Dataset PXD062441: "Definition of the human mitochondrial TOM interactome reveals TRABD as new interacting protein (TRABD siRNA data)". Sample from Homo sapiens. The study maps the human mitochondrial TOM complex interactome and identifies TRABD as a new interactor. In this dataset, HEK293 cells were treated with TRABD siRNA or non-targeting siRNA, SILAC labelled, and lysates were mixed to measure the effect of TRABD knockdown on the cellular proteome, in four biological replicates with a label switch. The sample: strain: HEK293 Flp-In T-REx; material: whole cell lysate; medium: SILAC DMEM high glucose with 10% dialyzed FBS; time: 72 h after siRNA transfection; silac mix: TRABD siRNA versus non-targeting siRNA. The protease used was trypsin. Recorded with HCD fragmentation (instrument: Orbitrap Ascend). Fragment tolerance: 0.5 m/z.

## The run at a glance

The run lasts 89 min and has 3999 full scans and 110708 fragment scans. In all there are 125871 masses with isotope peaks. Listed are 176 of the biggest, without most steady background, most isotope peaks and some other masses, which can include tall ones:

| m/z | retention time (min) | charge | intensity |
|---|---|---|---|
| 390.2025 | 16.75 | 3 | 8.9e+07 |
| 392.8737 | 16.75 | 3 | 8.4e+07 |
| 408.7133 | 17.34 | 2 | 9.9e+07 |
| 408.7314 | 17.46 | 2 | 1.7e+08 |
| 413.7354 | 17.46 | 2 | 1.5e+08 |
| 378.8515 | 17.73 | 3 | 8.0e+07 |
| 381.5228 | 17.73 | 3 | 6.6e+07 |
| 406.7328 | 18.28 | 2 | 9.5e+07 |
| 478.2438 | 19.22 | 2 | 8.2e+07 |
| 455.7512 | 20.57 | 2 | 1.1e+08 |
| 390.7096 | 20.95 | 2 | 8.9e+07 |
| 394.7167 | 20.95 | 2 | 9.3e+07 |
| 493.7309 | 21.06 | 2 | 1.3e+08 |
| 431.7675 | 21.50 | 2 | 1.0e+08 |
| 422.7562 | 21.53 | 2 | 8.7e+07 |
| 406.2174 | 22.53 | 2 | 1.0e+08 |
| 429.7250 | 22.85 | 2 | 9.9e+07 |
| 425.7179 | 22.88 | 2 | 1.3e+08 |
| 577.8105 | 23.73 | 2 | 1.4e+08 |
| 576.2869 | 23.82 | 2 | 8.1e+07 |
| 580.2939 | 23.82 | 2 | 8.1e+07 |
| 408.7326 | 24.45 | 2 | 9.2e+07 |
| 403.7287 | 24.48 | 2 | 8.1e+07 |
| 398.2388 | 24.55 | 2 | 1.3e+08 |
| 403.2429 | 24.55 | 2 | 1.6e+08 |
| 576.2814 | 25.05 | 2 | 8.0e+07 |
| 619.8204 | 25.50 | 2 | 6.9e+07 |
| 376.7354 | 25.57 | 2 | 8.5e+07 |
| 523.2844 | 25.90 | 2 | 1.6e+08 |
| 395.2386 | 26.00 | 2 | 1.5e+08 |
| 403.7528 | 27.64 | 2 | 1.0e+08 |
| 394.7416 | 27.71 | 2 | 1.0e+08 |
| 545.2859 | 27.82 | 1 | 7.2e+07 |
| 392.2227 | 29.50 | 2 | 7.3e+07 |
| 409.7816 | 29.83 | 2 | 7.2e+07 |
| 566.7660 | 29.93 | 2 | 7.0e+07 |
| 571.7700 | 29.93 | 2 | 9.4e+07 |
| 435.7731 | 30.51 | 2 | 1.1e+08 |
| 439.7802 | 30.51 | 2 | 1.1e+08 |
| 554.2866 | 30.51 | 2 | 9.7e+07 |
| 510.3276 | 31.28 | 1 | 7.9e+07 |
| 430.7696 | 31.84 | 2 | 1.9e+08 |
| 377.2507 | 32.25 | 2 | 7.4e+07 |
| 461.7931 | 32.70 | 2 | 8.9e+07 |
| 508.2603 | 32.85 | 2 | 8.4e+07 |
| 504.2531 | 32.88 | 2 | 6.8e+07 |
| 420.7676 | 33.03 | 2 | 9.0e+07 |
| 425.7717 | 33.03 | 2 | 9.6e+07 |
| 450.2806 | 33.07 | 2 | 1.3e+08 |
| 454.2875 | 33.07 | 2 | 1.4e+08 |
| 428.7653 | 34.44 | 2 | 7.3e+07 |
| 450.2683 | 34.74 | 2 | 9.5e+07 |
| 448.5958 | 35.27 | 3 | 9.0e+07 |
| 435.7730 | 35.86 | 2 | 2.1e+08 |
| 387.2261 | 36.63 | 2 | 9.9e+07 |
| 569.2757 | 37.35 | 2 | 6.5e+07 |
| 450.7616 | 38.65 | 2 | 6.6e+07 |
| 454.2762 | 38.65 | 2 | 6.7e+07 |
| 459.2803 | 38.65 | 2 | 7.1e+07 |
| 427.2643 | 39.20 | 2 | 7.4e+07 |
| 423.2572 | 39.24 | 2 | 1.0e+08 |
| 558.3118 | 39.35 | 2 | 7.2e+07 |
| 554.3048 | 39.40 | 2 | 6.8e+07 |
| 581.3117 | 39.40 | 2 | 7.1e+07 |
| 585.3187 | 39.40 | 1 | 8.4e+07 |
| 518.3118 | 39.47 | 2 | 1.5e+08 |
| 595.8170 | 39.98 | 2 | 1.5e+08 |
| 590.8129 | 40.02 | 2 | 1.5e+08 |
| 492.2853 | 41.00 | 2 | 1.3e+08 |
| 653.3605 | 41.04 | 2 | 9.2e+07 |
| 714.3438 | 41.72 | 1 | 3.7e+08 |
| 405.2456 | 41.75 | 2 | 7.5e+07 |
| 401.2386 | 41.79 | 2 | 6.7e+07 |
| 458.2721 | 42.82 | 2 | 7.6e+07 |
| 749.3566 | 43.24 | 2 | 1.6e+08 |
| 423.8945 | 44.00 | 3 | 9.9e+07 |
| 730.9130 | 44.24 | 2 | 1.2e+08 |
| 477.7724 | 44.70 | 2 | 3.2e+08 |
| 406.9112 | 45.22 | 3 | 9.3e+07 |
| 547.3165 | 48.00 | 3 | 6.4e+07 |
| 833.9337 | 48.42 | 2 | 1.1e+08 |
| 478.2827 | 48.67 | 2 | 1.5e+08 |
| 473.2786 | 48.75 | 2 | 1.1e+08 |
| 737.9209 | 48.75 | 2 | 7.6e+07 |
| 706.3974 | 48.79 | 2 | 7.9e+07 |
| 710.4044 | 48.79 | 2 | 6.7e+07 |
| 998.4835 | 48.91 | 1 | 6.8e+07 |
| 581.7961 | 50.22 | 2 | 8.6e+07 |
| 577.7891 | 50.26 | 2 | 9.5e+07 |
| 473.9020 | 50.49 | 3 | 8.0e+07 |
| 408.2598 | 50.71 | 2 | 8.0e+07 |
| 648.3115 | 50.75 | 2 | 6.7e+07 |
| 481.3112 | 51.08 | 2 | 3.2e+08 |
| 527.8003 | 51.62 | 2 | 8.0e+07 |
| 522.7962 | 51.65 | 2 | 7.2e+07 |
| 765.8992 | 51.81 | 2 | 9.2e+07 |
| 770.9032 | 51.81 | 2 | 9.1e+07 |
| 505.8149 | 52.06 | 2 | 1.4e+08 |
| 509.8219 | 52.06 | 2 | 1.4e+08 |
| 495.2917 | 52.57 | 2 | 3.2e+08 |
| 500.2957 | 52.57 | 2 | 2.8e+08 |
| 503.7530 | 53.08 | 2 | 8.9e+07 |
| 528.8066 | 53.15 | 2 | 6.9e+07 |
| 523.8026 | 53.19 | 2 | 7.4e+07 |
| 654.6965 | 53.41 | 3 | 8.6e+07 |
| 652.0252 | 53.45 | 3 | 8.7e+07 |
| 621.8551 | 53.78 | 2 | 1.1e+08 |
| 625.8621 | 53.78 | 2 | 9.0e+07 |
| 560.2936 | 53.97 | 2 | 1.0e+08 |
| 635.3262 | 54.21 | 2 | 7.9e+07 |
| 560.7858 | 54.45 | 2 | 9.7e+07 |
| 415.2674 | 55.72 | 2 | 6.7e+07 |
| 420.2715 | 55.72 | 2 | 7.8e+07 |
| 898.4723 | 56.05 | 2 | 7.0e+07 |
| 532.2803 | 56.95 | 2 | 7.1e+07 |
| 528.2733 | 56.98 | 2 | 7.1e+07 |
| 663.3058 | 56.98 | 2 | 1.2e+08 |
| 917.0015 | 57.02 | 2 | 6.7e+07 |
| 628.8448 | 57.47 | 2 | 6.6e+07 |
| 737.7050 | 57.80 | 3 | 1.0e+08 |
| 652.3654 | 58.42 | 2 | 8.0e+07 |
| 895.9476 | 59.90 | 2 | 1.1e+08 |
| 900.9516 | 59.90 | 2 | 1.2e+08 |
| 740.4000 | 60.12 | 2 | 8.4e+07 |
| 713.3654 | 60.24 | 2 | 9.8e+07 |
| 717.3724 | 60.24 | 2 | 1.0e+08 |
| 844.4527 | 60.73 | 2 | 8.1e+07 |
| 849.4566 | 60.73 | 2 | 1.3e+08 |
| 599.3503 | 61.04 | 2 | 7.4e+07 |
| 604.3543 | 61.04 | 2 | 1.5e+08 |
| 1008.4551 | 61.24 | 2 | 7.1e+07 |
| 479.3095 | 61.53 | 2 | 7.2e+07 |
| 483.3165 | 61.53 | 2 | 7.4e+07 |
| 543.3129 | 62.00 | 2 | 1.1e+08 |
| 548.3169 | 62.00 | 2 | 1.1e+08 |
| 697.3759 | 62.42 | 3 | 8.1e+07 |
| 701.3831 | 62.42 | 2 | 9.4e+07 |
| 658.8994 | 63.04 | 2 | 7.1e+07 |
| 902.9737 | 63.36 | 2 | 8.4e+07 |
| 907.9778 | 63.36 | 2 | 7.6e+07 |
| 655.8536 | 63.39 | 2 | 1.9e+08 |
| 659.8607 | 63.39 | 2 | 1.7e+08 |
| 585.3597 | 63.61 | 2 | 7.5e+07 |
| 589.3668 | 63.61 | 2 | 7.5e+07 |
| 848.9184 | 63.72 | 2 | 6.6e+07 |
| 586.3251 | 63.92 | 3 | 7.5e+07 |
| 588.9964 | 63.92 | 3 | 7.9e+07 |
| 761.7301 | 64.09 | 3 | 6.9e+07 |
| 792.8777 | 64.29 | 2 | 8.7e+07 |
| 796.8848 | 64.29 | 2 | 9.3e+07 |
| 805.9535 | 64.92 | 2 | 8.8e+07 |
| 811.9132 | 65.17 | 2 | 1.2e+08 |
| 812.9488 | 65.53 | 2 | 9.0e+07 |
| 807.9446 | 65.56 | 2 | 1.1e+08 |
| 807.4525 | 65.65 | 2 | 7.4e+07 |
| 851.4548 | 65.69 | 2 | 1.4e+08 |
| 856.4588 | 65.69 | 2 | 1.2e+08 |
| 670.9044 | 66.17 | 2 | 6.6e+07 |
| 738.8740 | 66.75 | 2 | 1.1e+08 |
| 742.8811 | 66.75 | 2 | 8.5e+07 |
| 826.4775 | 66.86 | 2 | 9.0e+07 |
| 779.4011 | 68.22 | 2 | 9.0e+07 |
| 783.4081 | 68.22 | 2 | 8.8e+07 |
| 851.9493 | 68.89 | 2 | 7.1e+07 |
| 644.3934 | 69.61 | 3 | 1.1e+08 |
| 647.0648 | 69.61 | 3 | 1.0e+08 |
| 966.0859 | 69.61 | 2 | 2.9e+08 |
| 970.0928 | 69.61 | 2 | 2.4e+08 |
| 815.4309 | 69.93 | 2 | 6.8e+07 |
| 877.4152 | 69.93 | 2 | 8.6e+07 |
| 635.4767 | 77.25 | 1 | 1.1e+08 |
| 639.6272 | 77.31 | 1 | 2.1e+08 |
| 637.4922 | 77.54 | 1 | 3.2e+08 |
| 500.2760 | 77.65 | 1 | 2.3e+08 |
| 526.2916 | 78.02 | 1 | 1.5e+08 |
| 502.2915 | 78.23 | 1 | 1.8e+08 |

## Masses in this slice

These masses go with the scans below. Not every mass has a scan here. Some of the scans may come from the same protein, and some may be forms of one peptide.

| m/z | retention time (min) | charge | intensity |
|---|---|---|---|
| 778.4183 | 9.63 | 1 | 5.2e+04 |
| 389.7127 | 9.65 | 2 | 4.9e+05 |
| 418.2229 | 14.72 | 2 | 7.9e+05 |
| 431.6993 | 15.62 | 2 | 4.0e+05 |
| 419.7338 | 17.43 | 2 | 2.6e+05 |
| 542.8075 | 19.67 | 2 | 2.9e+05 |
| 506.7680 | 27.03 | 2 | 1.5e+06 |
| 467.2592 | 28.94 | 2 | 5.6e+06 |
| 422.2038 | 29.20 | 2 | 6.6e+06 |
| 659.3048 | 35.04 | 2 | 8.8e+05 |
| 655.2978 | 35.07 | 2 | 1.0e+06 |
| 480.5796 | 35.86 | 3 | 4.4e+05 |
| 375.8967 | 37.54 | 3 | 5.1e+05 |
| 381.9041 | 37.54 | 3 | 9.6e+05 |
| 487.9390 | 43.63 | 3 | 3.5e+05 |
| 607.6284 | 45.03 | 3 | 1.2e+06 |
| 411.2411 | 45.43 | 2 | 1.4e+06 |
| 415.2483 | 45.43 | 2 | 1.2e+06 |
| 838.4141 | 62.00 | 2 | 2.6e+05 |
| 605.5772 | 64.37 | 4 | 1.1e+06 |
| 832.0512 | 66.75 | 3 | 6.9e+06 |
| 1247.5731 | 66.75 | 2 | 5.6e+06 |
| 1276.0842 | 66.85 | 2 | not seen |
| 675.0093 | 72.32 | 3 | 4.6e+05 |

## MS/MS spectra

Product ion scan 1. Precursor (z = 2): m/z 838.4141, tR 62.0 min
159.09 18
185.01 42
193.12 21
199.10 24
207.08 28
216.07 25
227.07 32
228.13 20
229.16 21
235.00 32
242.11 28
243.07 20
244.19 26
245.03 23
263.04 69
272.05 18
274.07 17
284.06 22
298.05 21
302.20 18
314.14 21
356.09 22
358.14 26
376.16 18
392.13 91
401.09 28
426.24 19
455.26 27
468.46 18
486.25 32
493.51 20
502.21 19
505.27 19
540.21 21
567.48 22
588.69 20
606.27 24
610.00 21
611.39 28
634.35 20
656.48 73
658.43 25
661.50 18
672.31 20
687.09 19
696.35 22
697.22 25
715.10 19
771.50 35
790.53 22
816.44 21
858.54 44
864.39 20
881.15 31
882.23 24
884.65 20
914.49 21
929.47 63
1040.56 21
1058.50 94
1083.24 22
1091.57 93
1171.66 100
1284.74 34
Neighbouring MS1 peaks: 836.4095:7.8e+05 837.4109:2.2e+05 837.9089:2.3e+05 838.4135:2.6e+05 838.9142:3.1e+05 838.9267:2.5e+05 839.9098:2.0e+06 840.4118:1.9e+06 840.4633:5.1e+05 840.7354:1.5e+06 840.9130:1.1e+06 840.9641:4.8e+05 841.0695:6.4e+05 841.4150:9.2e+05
Rank 1: FDEILEASDGIMVAR[+10.0083] [0.99]
Peak annotations: y1 +R[+10.0083] at 185.01 | y4 +MVA at 486.25 | y6 +GI at 656.48 | y7 +D at 771.50 | y8 +S at 858.54 | y9 +A at 929.47 | y10 +E at 1058.50 | y11 +L at 1171.66 | y12 +I at 1284.74 | b2 +FD at 263.04 | b3 +E at 392.13 | b4 +I at 505.27 | y10-H2O at 1040.56 | a2 at 235.00

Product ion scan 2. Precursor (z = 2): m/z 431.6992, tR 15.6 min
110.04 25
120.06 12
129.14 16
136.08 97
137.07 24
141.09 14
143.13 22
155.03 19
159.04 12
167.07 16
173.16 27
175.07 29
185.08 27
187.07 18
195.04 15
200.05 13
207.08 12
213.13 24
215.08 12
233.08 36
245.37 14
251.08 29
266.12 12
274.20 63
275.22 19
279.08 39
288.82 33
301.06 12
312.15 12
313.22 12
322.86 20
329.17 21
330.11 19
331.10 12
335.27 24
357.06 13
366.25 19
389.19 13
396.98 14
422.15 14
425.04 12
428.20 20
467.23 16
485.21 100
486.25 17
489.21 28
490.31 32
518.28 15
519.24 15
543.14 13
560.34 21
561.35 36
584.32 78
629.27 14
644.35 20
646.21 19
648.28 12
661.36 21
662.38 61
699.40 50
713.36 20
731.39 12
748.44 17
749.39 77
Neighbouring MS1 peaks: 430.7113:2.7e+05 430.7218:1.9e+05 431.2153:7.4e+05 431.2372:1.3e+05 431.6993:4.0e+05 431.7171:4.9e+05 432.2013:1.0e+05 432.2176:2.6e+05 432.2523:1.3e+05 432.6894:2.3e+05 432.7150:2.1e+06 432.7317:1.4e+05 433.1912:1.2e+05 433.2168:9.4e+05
Rank 1: YDVGGGER[+10.0083] [0.99]
Peak annotations: y1 +R[+10.0083] at 185.08 | y4 +GGE at 428.20 | y5 +G at 485.21 | y6 +V at 584.32 | y7 +D at 699.40 | b2 +YD at 279.08 | y1-H2O at 167.07 | y5-H2O at 467.23 | a2 at 251.08 | y5 M+1 at 486.25

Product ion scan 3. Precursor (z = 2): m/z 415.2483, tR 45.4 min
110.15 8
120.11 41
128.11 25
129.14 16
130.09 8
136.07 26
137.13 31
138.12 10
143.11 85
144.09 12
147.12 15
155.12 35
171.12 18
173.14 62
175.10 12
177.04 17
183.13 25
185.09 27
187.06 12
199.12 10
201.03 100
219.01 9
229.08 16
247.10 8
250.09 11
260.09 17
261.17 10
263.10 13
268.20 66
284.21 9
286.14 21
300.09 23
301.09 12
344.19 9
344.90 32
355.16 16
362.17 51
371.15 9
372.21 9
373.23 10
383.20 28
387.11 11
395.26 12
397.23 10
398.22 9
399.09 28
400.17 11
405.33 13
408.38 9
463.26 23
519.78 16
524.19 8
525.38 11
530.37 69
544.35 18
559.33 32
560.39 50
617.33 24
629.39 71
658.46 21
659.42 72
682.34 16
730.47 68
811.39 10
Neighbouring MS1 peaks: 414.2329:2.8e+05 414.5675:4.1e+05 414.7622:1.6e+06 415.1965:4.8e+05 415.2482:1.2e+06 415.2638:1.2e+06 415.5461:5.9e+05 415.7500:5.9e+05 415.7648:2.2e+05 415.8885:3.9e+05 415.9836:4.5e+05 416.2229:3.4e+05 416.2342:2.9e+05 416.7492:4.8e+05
Rank 1: VTVFDLK[+8.0142] [0.99]
Peak annotations: y1 +K[+8.0142] at 155.12 | y2 +L at 268.20 | y3 +D at 383.20 | y4 +F at 530.37 | y5 +V at 629.39 | y6 +T at 730.47 | b2 +VT at 201.03 | b3 +V at 300.09 | y1-H2O at 137.13 | b2-H2O at 183.13 | b5-H2O at 544.35 | a2 at 173.14 | immonium F at 120.11

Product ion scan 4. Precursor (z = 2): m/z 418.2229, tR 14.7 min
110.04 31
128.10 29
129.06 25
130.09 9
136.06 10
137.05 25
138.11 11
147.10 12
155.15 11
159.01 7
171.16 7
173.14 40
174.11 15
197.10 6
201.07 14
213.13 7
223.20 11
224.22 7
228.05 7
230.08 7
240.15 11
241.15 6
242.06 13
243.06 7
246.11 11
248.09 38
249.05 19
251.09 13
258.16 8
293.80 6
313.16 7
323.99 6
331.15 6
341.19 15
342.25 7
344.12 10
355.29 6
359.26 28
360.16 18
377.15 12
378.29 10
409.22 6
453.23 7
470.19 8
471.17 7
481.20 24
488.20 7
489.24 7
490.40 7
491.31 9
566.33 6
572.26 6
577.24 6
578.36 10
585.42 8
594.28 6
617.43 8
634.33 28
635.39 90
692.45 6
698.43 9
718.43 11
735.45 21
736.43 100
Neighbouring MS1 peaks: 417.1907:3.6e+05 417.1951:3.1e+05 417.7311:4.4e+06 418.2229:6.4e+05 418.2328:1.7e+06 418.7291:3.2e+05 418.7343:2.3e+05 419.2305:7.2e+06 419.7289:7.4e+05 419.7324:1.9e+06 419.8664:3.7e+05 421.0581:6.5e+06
Rank 1: HLDDLSK[+8.0142] [0.99]
Peak annotations: y1 +K[+8.0142] at 155.15 | y2 +S at 242.06 | y3 +L at 355.29 | y4 +D at 470.19 | y6 +LD at 698.43 | b2 +HL at 251.09 | b4 +DD at 481.20 | b5 +L at 594.28 | y1-H2O at 137.05 | a2 at 223.20 | parent-H2O^2 at 409.22

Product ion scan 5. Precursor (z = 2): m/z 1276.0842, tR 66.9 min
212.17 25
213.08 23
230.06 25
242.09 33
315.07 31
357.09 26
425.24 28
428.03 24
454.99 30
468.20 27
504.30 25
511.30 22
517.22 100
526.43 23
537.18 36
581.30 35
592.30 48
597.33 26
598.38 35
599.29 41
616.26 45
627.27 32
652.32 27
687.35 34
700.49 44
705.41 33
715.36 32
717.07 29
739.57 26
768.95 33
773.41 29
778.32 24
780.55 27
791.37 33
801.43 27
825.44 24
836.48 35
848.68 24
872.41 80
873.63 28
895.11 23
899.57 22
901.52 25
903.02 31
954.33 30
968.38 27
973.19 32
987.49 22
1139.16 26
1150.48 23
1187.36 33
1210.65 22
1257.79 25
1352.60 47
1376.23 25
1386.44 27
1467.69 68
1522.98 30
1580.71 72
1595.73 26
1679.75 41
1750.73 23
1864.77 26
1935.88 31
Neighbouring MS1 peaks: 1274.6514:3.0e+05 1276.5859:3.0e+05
Rank 1: [+57.0215]-AEGSDVANAVLDGADC[+57.0215]IMLSGETAK [0.40] or AE[+57.0215]GSDVANAVLDGADC[+57.0215]IMLSGETAK [0.15]
The fragments leave the site open.
Peak annotations under the best match: y6 at 592.30 | y7 +L at 705.41 | y8 +M at 836.48 | y13 at 1352.60 | y14 +D at 1467.69 | y15 +L at 1580.71 | y16 +V at 1679.75 | y17 +A at 1750.73 | y18 +N at 1864.77 | y19 +A at 1935.88 | y19^2 at 968.38 | b3 +[+57.0215]-AEG at 315.07 | b5 +SD at 517.22 | b6 +V at 616.26 | b7 +A at 687.35 | b8 +N at 801.43 | b9 +A at 872.41 | a2 at 230.06 | a8 at 773.41

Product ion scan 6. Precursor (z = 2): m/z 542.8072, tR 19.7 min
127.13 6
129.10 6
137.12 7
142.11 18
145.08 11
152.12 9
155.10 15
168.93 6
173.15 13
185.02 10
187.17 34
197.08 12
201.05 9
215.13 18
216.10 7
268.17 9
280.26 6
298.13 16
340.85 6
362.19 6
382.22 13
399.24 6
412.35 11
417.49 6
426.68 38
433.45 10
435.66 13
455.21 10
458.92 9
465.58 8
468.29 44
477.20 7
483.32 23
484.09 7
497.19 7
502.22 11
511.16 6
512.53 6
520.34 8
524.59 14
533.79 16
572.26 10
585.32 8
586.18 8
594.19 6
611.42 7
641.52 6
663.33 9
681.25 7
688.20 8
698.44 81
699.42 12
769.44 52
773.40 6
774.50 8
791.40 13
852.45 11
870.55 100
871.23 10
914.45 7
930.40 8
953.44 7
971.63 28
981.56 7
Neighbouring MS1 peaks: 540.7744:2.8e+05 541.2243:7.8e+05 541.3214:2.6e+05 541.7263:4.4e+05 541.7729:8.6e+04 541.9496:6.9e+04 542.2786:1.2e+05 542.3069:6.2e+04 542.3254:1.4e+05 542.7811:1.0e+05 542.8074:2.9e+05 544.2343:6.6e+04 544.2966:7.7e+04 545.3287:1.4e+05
Rank 1: LTTASQTNIK[+8.0142] [0.99]
Peak annotations: y1 +K[+8.0142] at 155.10 | y2 +I at 268.17 | y3 +N at 382.22 | y4 +T at 483.32 | y5 +Q at 611.42 | y6 +S at 698.44 | y7 +A at 769.44 | y8 +T at 870.55 | y8^2 at 435.66 | y9 +T at 971.63 | b2 +LT at 215.13 | b9 at 930.40 | y1-H2O at 137.12 | y8-H2O at 852.45 | y9-H2O at 953.44 | b2-H2O at 197.08 | b3-H2O at 298.13 | b6-NH3 at 585.32 | a2 at 187.17 | parent-H2O^2 at 533.79 | y6 M+1 at 699.42

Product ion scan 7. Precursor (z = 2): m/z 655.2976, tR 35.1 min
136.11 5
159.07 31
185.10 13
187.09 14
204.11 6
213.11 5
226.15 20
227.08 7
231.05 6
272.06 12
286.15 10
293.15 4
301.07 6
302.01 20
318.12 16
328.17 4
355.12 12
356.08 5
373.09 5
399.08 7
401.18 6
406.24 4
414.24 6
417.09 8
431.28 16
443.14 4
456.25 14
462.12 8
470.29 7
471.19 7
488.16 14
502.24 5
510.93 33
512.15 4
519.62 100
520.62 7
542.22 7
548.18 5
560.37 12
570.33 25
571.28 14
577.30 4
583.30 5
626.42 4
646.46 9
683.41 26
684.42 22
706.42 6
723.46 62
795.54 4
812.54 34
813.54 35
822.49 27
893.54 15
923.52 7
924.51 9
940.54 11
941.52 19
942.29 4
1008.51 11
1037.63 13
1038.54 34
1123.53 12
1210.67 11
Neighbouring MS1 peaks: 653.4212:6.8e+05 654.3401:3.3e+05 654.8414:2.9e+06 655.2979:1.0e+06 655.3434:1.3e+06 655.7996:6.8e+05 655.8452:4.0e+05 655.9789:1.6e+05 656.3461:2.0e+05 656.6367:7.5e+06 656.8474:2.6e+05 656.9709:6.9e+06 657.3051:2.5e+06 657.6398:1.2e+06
Rank 1: DADDAVYELNGK [0.99]
Peak annotations: y2 +GK at 204.11 | y3 +N at 318.12 | y4 +L at 431.28 | y5 +E at 560.37 | y6 +Y at 723.46 | y7 +V at 822.49 | y8 +A at 893.54 | y9 +D at 1008.51 | y10 +D at 1123.53 | b2 +DA at 187.09 | b3 +D at 302.01 | b4 +D at 417.09 | b5 +A at 488.16 | y3-NH3 at 301.07 | y4-NH3 at 414.24 | y5-H2O at 542.22 | y6-NH3 at 706.42 | b4-H2O at 399.08 | b5-H2O at 470.29 | a2 at 159.07 | parent-H2O^2 at 646.46 | immonium Y at 136.11

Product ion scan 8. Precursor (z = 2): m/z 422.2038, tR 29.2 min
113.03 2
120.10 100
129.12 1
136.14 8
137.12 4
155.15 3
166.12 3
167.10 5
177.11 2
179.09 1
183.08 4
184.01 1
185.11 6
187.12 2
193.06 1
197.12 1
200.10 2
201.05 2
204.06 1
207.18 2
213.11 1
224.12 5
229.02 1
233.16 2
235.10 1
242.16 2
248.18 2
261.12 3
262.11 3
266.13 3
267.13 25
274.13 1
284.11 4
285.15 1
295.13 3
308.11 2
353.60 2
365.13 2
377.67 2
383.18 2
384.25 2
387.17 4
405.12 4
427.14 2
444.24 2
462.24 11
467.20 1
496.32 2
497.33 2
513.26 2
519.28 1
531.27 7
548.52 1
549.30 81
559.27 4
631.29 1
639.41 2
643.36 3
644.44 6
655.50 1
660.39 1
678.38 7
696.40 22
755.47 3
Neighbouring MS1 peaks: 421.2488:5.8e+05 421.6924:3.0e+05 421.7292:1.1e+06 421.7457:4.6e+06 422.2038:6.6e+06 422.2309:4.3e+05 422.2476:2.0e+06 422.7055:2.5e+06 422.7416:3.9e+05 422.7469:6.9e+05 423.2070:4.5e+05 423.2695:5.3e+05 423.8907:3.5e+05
Rank 1: FFSGYGR[+10.0083] [0.99]
Peak annotations: y1 +R[+10.0083] at 185.11 | y3 +YG at 405.12 | y4 +G at 462.24 | y5 +S at 549.30 | y6 +F at 696.40 | b2 +FF at 295.13 | y1-H2O at 167.10 | y2-H2O at 224.12 | y3-H2O at 387.17 | y5-H2O at 531.27 | y6-H2O at 678.38 | a2 at 267.13 | immonium Y at 136.14

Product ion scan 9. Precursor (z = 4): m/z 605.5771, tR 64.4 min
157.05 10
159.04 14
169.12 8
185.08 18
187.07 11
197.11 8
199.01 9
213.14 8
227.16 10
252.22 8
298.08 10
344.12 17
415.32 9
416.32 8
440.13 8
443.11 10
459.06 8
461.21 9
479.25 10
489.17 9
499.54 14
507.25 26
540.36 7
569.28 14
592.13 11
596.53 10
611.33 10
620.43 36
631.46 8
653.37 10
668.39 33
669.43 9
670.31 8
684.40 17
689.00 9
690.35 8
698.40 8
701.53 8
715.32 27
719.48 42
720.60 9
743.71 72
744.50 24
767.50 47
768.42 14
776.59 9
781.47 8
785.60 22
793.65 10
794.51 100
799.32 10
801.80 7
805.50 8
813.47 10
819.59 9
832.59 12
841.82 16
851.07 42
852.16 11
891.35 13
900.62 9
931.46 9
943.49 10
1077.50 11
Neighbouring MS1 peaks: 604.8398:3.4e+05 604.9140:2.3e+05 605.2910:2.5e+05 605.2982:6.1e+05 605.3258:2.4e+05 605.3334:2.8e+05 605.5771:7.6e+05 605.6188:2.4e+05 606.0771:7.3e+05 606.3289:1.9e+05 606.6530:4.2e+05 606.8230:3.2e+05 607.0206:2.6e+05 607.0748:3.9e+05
Rank 1: K[+8.0142]GDVVIVLTGWR[+10.0083]PGSGFTNTMR[+10.0083] [0.99]
Peak annotations: y1 +R[+10.0083] at 185.08 | y10 at 1077.50 | y12^2 +WR[+10.0083] at 715.32 | y13^2 +G at 743.71 | y14^2 +T at 794.51 | y15^2 +L at 851.07 | y16^2 +V at 900.62 | b5 at 507.25 | b6 +I at 620.43 | b7 +V at 719.48 | b8 +L at 832.59 | b19^3 at 668.39 | b7-H2O at 701.53 | immonium W at 159.04

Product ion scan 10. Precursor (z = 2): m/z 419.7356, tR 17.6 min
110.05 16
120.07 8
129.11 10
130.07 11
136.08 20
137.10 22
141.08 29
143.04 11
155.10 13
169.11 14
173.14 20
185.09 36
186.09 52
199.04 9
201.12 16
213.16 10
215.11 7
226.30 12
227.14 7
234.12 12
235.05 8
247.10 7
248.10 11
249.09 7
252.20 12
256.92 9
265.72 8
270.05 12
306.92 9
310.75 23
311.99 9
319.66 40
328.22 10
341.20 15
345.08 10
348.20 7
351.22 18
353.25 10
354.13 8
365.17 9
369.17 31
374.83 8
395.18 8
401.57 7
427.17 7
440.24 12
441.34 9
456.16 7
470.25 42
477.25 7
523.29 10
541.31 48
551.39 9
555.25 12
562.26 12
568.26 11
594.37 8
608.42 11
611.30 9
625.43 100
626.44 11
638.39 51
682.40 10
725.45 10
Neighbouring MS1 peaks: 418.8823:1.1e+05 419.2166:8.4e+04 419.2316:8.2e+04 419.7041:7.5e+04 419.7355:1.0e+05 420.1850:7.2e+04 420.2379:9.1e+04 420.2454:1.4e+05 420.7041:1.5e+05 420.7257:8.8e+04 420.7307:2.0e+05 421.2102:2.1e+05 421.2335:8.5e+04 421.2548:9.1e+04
Rank 1: LSPATPSR[+10.0083] [0.99]
Peak annotations: y1 +R[+10.0083] at 185.09 | y4 +TPS at 470.25 | y5 +A at 541.31 | y6 +P at 638.39 | y6^2 at 319.66 | y7 +S at 725.45 | b2 +LS at 201.12 | y5-H2O at 523.29 | a2 at 173.14 | b4-H2O or y3-H2O at 351.22 | y3 or b4 at 369.17

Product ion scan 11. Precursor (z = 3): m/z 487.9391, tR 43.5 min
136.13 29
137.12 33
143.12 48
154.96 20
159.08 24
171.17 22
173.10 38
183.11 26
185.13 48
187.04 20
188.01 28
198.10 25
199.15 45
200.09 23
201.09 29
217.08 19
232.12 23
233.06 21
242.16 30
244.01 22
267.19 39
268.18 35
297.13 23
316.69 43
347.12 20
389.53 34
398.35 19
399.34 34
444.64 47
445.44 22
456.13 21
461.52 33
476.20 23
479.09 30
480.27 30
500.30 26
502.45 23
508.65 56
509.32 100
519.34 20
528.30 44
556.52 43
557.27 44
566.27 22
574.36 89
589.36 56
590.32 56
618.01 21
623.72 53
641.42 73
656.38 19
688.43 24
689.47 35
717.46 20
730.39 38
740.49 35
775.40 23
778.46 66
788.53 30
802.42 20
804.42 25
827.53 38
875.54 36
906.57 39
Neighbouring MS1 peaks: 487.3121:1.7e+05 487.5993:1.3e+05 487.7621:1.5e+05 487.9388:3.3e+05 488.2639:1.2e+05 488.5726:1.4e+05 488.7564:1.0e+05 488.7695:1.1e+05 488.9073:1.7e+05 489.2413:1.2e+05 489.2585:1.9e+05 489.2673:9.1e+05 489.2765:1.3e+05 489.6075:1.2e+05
Rank 1: NTVLQQHLETLR[+10.0083] [0.99]
Peak annotations: y1 +R[+10.0083] at 185.13 | y3 +TL at 399.34 | y4 +E at 528.30 | y5 +L at 641.42 | y6 +H at 778.46 | y7 +Q at 906.57 | y9^2 +LQ at 574.36 | y10^2 +V at 623.72 | b2-H2O at 198.10 | b7-NH3 at 804.42

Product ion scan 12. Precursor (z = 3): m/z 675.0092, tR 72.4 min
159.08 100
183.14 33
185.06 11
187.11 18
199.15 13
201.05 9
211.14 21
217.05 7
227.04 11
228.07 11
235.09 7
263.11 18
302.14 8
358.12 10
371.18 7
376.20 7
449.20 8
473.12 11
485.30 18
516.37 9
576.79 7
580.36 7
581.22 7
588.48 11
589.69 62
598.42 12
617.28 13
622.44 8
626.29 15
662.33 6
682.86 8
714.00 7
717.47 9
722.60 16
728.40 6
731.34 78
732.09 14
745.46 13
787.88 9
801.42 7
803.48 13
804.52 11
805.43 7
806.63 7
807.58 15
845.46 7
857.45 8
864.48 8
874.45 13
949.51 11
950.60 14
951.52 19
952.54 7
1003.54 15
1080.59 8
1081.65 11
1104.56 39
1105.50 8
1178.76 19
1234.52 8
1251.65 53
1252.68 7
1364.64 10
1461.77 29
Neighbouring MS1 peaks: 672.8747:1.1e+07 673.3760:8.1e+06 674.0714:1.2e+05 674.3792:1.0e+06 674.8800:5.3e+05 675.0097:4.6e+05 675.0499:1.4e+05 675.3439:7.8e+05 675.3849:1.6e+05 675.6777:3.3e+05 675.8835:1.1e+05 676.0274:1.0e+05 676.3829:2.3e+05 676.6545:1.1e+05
Rank 1: SVFDIPIFTEEFLNHSK [0.99]
Peak annotations: y3 +HSK at 371.18 | y4 +N at 485.30 | y5 +L at 598.42 | y6 +F at 745.46 | y7 +E at 874.45 | y8 +E at 1003.54 | y9 +T at 1104.56 | y10 +F at 1251.65 | y10^2 at 626.29 | y11 +I at 1364.64 | y11^2 at 682.86 | y12 +P at 1461.77 | y12^2 at 731.34 | y13^2 +I at 787.88 | y14^2 +D at 845.46 | b2 +SV at 187.11 | b4 +FD at 449.20 | y5-H2O at 580.36 | y6-NH3 at 728.40 | y7-NH3 at 857.45 | y10-NH3 at 1234.52 | y12-H2O^2 at 722.60 | a2 at 159.08 | y9 M+1 at 1105.50 | y10 M+1 at 1252.68

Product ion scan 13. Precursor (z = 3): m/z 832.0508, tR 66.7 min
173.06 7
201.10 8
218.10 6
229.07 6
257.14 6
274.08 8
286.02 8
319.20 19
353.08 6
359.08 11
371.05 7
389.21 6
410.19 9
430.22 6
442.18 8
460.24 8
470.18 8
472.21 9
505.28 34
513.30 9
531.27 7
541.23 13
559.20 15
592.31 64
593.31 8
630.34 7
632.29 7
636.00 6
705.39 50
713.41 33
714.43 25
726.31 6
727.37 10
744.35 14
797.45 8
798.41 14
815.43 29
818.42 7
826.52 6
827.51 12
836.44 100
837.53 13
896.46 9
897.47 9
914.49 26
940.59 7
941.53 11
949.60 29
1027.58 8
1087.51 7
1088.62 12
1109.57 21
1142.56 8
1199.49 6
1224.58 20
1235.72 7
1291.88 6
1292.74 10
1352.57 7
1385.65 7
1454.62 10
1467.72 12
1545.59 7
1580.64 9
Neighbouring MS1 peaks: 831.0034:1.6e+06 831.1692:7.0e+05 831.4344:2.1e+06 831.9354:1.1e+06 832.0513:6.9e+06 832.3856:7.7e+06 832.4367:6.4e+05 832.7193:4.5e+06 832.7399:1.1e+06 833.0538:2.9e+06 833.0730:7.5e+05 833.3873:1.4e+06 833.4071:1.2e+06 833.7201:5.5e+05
Rank 1: AEGSDVANAVLDGADC[+57.0215]IMLSGETAK [0.99]
Peak annotations: y2 +AK at 218.10 | y3 +T at 319.20 | y5 +GE at 505.28 | y6 +S at 592.31 | y7 +L at 705.39 | y8 +M at 836.44 | y9 +I at 949.60 | y10 +C[+57.0215] at 1109.57 | y11 +D at 1224.58 | y13 +GA at 1352.57 | y14 +D at 1467.72 | y15 +L at 1580.64 | b5 at 460.24 | b6 +V at 559.20 | b7 +A at 630.34 | b8 +N at 744.35 | b9 +A at 815.43 | b10 +V at 914.49 | b11 +L at 1027.58 | b12 +D at 1142.56 | b13 +G at 1199.49 | b14^2 +A at 636.00 | b15 +D at 1385.65 | b16 +C[+57.0215] at 1545.59 | b22^2 at 1088.62 | y4-H2O at 430.22 | y8-H2O at 818.42 | b5-H2O at 442.18 | b6-H2O at 541.23 | b8-H2O at 726.31 | b8-NH3 at 727.37 | b9-H2O at 797.45 | b9-NH3 at 798.41 | b10-H2O at 896.46 | b10-NH3 at 897.47 | a6 at 531.27 | y6 M+1 at 593.31 | y8 M+1 at 837.53

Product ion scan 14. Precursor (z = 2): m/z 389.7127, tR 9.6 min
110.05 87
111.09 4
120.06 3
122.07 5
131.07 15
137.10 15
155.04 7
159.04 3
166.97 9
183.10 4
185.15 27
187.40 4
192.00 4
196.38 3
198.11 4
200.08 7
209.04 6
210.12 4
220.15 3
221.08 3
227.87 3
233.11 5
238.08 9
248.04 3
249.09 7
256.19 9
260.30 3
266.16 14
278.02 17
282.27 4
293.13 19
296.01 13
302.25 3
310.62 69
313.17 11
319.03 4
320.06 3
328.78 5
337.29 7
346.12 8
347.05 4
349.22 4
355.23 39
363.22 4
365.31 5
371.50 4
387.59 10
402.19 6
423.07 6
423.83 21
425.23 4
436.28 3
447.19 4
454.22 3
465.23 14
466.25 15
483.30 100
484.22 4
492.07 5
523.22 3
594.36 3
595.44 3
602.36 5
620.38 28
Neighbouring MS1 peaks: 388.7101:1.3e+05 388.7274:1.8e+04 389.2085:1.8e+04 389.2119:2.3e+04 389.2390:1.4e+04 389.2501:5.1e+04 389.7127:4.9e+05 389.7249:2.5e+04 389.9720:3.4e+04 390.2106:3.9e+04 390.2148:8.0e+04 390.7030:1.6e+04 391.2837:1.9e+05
Rank 1: SAHQVAR[+10.0083] [0.99]
Peak annotations: y1 +R[+10.0083] at 185.15 | y2 +A at 256.19 | y3 +V at 355.23 | y4 +Q at 483.30 | y5 +H at 620.38 | y5^2 at 310.62 | b2 +SA at 159.04 | b3 +H at 296.01 | b5 +QV at 523.22 | b6 +A at 594.36 | y2-H2O at 238.08 | y4-NH3 at 466.25 | a2 at 131.07 | immonium H at 110.05 | y4 M+1 at 484.22

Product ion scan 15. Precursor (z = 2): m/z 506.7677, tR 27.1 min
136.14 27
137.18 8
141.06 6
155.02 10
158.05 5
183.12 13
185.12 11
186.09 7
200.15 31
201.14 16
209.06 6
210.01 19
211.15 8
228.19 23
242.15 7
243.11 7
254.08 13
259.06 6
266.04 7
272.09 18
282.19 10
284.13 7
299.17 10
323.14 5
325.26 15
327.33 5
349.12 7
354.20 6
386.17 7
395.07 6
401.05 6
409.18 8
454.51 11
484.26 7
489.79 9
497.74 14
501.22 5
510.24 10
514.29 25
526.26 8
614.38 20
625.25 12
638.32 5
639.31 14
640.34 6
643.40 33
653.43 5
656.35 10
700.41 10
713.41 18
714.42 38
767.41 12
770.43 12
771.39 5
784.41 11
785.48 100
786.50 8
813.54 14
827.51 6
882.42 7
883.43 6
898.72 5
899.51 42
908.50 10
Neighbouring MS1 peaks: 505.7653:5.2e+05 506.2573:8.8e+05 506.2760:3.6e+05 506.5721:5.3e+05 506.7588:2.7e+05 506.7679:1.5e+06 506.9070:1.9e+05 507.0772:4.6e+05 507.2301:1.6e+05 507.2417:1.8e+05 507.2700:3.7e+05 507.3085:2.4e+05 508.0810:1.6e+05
Rank 1: INAAEIESR[+10.0083] [0.99]
Peak annotations: y1 +R[+10.0083] at 185.12 | y2 +S at 272.09 | y4 +IE at 514.29 | y5 +E at 643.40 | y6 +A at 714.42 | y7 +A at 785.48 | y8 +N at 899.51 | b2 +IN at 228.19 | b3 +A at 299.17 | y7-H2O at 767.41 | y8-NH3 at 882.42 | b3-NH3 at 282.19 | a2 at 200.15 | a7 at 713.41 | parent-H2O^2 at 497.74 | y7 M+1 at 786.50

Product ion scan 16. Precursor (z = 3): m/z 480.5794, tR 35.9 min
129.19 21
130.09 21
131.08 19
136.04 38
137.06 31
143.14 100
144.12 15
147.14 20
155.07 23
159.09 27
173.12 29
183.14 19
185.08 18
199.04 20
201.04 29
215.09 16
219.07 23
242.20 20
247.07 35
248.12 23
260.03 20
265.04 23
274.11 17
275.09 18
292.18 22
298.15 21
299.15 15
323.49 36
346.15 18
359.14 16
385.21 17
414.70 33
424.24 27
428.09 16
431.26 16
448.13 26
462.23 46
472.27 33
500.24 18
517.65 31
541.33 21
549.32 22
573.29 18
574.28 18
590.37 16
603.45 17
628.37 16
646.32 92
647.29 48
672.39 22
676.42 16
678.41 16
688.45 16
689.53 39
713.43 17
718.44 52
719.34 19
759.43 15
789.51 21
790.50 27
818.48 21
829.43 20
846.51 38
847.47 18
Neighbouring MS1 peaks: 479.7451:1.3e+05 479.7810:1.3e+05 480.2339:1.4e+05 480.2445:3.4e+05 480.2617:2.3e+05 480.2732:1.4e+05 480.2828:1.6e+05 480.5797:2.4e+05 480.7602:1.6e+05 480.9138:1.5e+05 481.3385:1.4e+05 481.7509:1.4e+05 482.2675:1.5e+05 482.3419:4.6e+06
Rank 1: EYLSEEVQAVHK[+8.0142] [0.99]
Peak annotations: y1 +K[+8.0142] at 155.07 | y2 +H at 292.18 | y4 +AV at 462.23 | y5 +Q at 590.37 | y6 +V at 689.53 | y7 +E at 818.48 | y9^2 +SE at 517.65 | y5-NH3 at 573.29 | a2 at 265.04 | b2-H2O or y2-NH3 at 275.09 | immonium Y at 136.04

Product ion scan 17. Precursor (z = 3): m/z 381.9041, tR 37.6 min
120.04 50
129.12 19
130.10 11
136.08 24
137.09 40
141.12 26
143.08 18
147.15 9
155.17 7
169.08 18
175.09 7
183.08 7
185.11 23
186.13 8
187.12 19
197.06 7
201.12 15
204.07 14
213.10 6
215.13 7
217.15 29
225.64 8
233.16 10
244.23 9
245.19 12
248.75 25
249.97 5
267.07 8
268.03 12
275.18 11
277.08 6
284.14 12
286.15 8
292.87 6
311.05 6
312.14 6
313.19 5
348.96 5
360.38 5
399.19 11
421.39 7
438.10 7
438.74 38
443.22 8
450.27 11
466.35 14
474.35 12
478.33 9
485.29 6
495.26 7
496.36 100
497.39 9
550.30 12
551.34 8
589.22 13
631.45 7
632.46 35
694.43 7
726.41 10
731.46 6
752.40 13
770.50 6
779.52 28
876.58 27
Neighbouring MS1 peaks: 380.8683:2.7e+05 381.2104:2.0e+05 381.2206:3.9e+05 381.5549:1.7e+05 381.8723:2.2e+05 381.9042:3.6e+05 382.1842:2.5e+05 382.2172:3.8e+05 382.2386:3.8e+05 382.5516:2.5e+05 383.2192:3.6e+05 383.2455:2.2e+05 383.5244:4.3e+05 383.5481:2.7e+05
Rank 1: VPAPFK[+8.0142]PITR[+10.0083] [0.99]
Peak annotations: y1 +R[+10.0083] at 185.11 | y2 +T at 286.15 | y3 +I at 399.19 | y4 +P at 496.36 | y4^2 at 248.75 | y5 +K[+8.0142] at 632.46 | y6 +F at 779.52 | y7 +P at 876.58 | y7^2 at 438.74 | y8^2 +A at 474.35 | b2 +VP at 197.06 | y4-H2O at 478.33 | a2 at 169.08 | immonium F at 120.04 | y4 M+1 at 497.39

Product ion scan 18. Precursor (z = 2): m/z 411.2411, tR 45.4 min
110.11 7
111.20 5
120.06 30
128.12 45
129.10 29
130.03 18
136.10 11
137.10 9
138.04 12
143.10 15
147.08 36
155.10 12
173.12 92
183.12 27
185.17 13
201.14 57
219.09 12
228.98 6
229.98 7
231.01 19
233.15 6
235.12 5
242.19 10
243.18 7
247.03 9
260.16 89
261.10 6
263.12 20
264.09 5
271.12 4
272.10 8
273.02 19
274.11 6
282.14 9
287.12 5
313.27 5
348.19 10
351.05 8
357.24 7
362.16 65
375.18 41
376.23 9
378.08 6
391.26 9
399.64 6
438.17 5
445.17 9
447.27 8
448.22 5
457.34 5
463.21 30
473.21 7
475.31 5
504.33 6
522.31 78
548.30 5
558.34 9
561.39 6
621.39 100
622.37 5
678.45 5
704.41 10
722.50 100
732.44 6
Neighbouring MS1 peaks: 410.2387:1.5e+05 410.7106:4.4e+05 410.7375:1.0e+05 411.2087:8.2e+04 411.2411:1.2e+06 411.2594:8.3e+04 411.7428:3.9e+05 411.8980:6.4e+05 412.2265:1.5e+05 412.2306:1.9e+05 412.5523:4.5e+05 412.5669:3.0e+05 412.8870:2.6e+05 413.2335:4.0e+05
Compared with scan 3, this peptide measures about 8.01 Da lighter. Recurring here: scan 3's b2. Moved by the same mass: that scan's y1 to 147.08, y2 to 260.16, y3 to 375.18, y4 to 522.31, y5 to 621.39.
Rank 1: VTVFDLK [0.99]
Peak annotations: y1 +K at 147.08 | y2 +L at 260.16 | y3 +D at 375.18 | y4 +F at 522.31 | y5 +V at 621.39 | y6 +T at 722.50 | y6^2 at 362.16 | b2 +VT at 201.14 | b4 +VF at 447.27 | y2-H2O at 242.19 | y3-H2O at 357.24 | y4-H2O at 504.33 | y6-H2O at 704.41 | b2-H2O at 183.12 | b3-H2O at 282.14 | a2 at 173.12 | immonium F at 120.06 | y3 M+1 at 376.23 | y5 M+1 at 622.37

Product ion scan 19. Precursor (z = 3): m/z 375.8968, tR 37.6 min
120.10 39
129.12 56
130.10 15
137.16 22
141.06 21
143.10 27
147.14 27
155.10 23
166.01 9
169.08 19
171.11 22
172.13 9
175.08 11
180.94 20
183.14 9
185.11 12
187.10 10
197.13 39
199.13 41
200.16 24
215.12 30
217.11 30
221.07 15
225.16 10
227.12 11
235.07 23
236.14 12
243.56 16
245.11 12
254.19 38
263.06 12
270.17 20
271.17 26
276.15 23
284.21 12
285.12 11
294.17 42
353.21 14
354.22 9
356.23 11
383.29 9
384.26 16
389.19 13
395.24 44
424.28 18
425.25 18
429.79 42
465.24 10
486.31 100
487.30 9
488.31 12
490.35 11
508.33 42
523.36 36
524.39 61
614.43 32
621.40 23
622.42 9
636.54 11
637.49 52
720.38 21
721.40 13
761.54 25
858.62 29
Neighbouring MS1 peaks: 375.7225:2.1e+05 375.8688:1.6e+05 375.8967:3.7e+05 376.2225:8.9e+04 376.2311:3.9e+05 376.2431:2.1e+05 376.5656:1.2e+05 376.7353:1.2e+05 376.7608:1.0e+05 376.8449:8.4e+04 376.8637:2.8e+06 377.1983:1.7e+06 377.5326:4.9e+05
Against scan 17, this peptide measures about 18.02 Da lighter. Shared peaks include that scan's b2. Moved by the same mass, divided by the ion's charge: scan 17's y5 to 614.43, y6 to 761.54, y7 to 858.62, y7^2 to 429.79, y8^2 to 465.24.
Rank 1: VPAPFKPITR [0.99]
Peak annotations: y1 +R at 175.08 | y2 +T at 276.15 | y3 +I at 389.19 | y4 +P at 486.31 | y5 +K at 614.43 | y6 +F at 761.54 | y7 +P at 858.62 | y7^2 at 429.79 | y8^2 +A at 465.24 | b2 +VP at 197.13 | immonium F at 120.10 | y4 M+1 at 487.30

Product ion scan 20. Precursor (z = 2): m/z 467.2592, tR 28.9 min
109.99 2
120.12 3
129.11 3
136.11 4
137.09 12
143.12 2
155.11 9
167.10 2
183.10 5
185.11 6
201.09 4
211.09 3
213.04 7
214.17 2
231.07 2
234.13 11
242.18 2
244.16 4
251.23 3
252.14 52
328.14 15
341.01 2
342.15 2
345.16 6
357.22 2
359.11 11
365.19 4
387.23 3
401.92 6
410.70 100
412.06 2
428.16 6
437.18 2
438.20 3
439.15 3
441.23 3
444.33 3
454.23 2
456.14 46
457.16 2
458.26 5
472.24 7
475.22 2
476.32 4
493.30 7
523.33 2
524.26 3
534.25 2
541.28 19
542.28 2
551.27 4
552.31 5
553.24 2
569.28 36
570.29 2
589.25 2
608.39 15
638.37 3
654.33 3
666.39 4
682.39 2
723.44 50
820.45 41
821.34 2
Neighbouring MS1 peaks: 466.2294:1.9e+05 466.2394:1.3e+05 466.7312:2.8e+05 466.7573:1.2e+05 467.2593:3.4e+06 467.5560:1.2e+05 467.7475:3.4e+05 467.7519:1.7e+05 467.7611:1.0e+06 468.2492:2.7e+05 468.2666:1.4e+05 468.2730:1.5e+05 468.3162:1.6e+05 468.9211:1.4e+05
Rank 1: LPDDQIPK[+8.0142] [0.99]
Peak annotations: y1 +K[+8.0142] at 155.11 | y2 +P at 252.14 | y3 +I at 365.19 | y4 +Q at 493.30 | y5 +D at 608.39 | y6 +D at 723.44 | y7 +P at 820.45 | y7^2 at 410.70 | b2 +LP at 211.09 | b4 +DD at 441.23 | b5 +Q at 569.28 | b6 +I at 682.39 | y1-H2O at 137.09 | y2-H2O at 234.13 | y4-NH3 at 476.32 | b5-H2O at 551.27 | b5-NH3 at 552.31 | a2 at 183.10 | a5 at 541.28 | a6 at 654.33 | parent-H2O^2 at 458.26 | b5-NH3 M+1 at 553.24 | b5 M+1 at 570.29 | y7 M+1 at 821.34

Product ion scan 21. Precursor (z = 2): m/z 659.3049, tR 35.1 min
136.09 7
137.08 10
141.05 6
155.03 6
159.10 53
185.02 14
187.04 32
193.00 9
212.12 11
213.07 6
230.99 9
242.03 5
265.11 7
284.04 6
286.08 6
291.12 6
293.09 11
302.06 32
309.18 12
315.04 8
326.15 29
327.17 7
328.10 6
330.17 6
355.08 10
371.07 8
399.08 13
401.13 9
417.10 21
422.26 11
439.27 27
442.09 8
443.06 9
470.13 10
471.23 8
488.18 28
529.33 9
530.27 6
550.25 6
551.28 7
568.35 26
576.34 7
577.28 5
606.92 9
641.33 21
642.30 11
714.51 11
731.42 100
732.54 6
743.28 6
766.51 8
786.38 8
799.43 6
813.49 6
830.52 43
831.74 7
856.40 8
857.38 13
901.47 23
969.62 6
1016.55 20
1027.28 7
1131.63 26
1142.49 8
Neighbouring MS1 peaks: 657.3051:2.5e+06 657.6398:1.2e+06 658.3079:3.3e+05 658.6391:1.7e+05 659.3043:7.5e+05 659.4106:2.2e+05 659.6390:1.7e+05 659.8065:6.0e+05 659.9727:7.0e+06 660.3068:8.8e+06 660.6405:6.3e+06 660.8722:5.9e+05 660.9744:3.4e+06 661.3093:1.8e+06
Relative to scan 7, the neutral mass is about 8.01 Da heavier. Shared peaks include that scan's b2, b3, b4 and b5. Shifted by that mass: scan 7's y2 to 212.12, y3 to 326.15, y4 to 439.27, y5 to 568.35, y6 to 731.42.
Rank 1: DADDAVYELNGK[+8.0142] [0.99]
Peak annotations: y1 +K[+8.0142] at 155.03 | y2 +G at 212.12 | y3 +N at 326.15 | y4 +L at 439.27 | y5 +E at 568.35 | y6 +Y at 731.42 | y7 +V at 830.52 | y8 +A at 901.47 | y9 +D at 1016.55 | y10 +D at 1131.63 | b2 +DA at 187.04 | b3 +D at 302.06 | b4 +D at 417.10 | b5 +A at 488.18 | y1-H2O at 137.08 | y3-NH3 at 309.18 | y4-NH3 at 422.26 | y5-H2O at 550.25 | y5-NH3 at 551.28 | y7-NH3 at 813.49 | b3-H2O at 284.04 | b4-H2O at 399.08 | b5-H2O at 470.13 | a2 at 159.10 | immonium Y at 136.09 | y6 M+1 at 732.54

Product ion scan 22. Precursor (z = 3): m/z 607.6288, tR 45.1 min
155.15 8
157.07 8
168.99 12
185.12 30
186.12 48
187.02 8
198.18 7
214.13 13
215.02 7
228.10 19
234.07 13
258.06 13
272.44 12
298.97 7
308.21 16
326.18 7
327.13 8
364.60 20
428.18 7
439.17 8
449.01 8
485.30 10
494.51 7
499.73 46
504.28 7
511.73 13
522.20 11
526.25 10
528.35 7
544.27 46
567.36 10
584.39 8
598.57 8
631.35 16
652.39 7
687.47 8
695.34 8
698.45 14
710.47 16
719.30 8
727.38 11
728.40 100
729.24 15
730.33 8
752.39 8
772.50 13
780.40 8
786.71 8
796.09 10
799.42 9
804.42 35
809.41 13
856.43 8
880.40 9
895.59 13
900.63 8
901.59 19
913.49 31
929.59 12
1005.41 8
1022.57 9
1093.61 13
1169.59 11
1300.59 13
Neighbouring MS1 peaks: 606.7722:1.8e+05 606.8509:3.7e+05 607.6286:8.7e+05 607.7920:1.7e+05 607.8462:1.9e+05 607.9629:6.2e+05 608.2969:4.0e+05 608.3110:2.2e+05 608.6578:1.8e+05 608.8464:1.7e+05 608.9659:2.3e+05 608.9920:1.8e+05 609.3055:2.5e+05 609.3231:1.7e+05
Rank 1: NVLGHMQQGGAPSPFDR[+10.0083] [0.99]
Peak annotations: y1 +R[+10.0083] at 185.12 | y4 +PFD at 544.27 | y5 +S at 631.35 | y6 +P at 728.40 | y7 +A at 799.42 | y8 +G at 856.43 | y9 +G at 913.49 | y11 +QQ at 1169.59 | y12 +M at 1300.59 | y13^2 +H at 719.30 | y15^2 +LG at 804.42 | b2 +NV at 214.13 | b3 +L at 327.13 | b6 +GHM at 652.39 | b7 +Q at 780.40 | b10 +QGG at 1022.57 | b10^2 at 511.73 | b11 +A at 1093.61 | y4-H2O at 526.25 | b5-NH3 at 504.28 | b10-NH3 at 1005.41 | a2 at 186.12 | y13-H2O^2 or y6-H2O at 710.47 | y6 M+1 at 729.24

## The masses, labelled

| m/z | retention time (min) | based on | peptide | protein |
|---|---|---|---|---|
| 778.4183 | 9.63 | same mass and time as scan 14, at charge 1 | SAHQVAR[+10.0083] | PKM |
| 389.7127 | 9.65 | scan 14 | SAHQVAR[+10.0083] | PKM |
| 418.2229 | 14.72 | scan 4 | HLDDLSK[+8.0142] | PWP2 |
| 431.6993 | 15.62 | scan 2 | YDVGGGER[+10.0083] | PTPN11 |
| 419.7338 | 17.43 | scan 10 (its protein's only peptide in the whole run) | LSPATPSR[+10.0083] | MORC2 (rests on one peptide) |
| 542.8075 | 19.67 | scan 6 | LTTASQTNIK[+8.0142] | NOL7 |
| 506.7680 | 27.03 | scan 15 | INAAEIESR[+10.0083] | PTPN11 |
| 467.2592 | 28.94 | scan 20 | LPDDQIPK[+8.0142] | PFKP |
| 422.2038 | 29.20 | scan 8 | FFSGYGR[+10.0083] | SRSF6 |
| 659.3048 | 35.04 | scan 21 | DADDAVYELNGK[+8.0142] | SRSF6 (or a close relative) |
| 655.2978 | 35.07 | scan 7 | DADDAVYELNGK | SRSF6 (or a close relative) |
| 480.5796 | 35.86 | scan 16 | EYLSEEVQAVHK[+8.0142] | USP39 |
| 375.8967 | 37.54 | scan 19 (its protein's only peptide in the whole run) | VPAPFKPITR | MRPL16 (rests on one peptide) |
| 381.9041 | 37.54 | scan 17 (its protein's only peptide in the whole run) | VPAPFK[+8.0142]PITR[+10.0083] | MRPL16 (rests on one peptide) |
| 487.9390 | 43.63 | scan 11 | NTVLQQHLETLR[+10.0083] | HMG20A |
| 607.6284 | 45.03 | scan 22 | NVLGHMQQGGAPSPFDR[+10.0083] | PFKP |
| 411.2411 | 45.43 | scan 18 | VTVFDLK | PWP2 |
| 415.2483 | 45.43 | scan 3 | VTVFDLK[+8.0142] | PWP2 |
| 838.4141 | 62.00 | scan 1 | FDEILEASDGIMVAR[+10.0083] | PKM |
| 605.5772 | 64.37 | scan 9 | K[+8.0142]GDVVIVLTGWR[+10.0083]PGSGFTNTMR[+10.0083] | PKM |
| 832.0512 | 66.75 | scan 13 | AEGSDVANAVLDGADC[+57.0215]IMLSGETAK | PKM |
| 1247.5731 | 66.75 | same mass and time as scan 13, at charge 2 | AEGSDVANAVLDGADC[+57.0215]IMLSGETAK | PKM |
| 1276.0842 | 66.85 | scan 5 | [+57.0215]-AEGSDVANAVLDGADC[+57.0215]IMLSGETAK (only a guess) | PKM, if the peptide is right |
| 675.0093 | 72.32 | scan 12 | SVFDIPIFTEEFLNHSK | HMG20A |

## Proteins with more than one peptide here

- Scans 1, 9, 13 and 14: 4 peptides of Pyruvate kinase PKM (PKM, P14618). These scans cover residues 280-294, 343-367, 437-443 and 505-526 of its 531 residues. Scan 5 may belong here too.
- Scans 2 and 15: 2 peptides of Tyrosine-protein phosphatase non-receptor type 11 (PTPN11, Q06124). These scans cover residues 179-186 and 221-229 of its 593 residues.
- Scans 3, 4 and 18: 2 peptides of Periodic tryptophan protein 2 homolog (PWP2, Q15269). These scans cover residues 37-43 and 855-861 of its 919 residues.
- Scans 7, 8 and 21: 2 peptides of Serine/arginine-rich splicing factor 6 (SRSF6, Q13247). These scans cover residues 21-27 and 47-58 of its 344 residues. 1 of the peptides could also come from a close relative.
- Scans 11 and 12: 2 peptides of High mobility group protein 20A (HMG20A, Q9NP66). These scans cover residues 214-230 and 278-289 of its 347 residues.
- Scans 20 and 22: 2 peptides of ATP-dependent 6-phosphofructokinase, platelet type (PFKP, Q01813). These scans cover residues 401-408 and 667-683 of its 784 residues.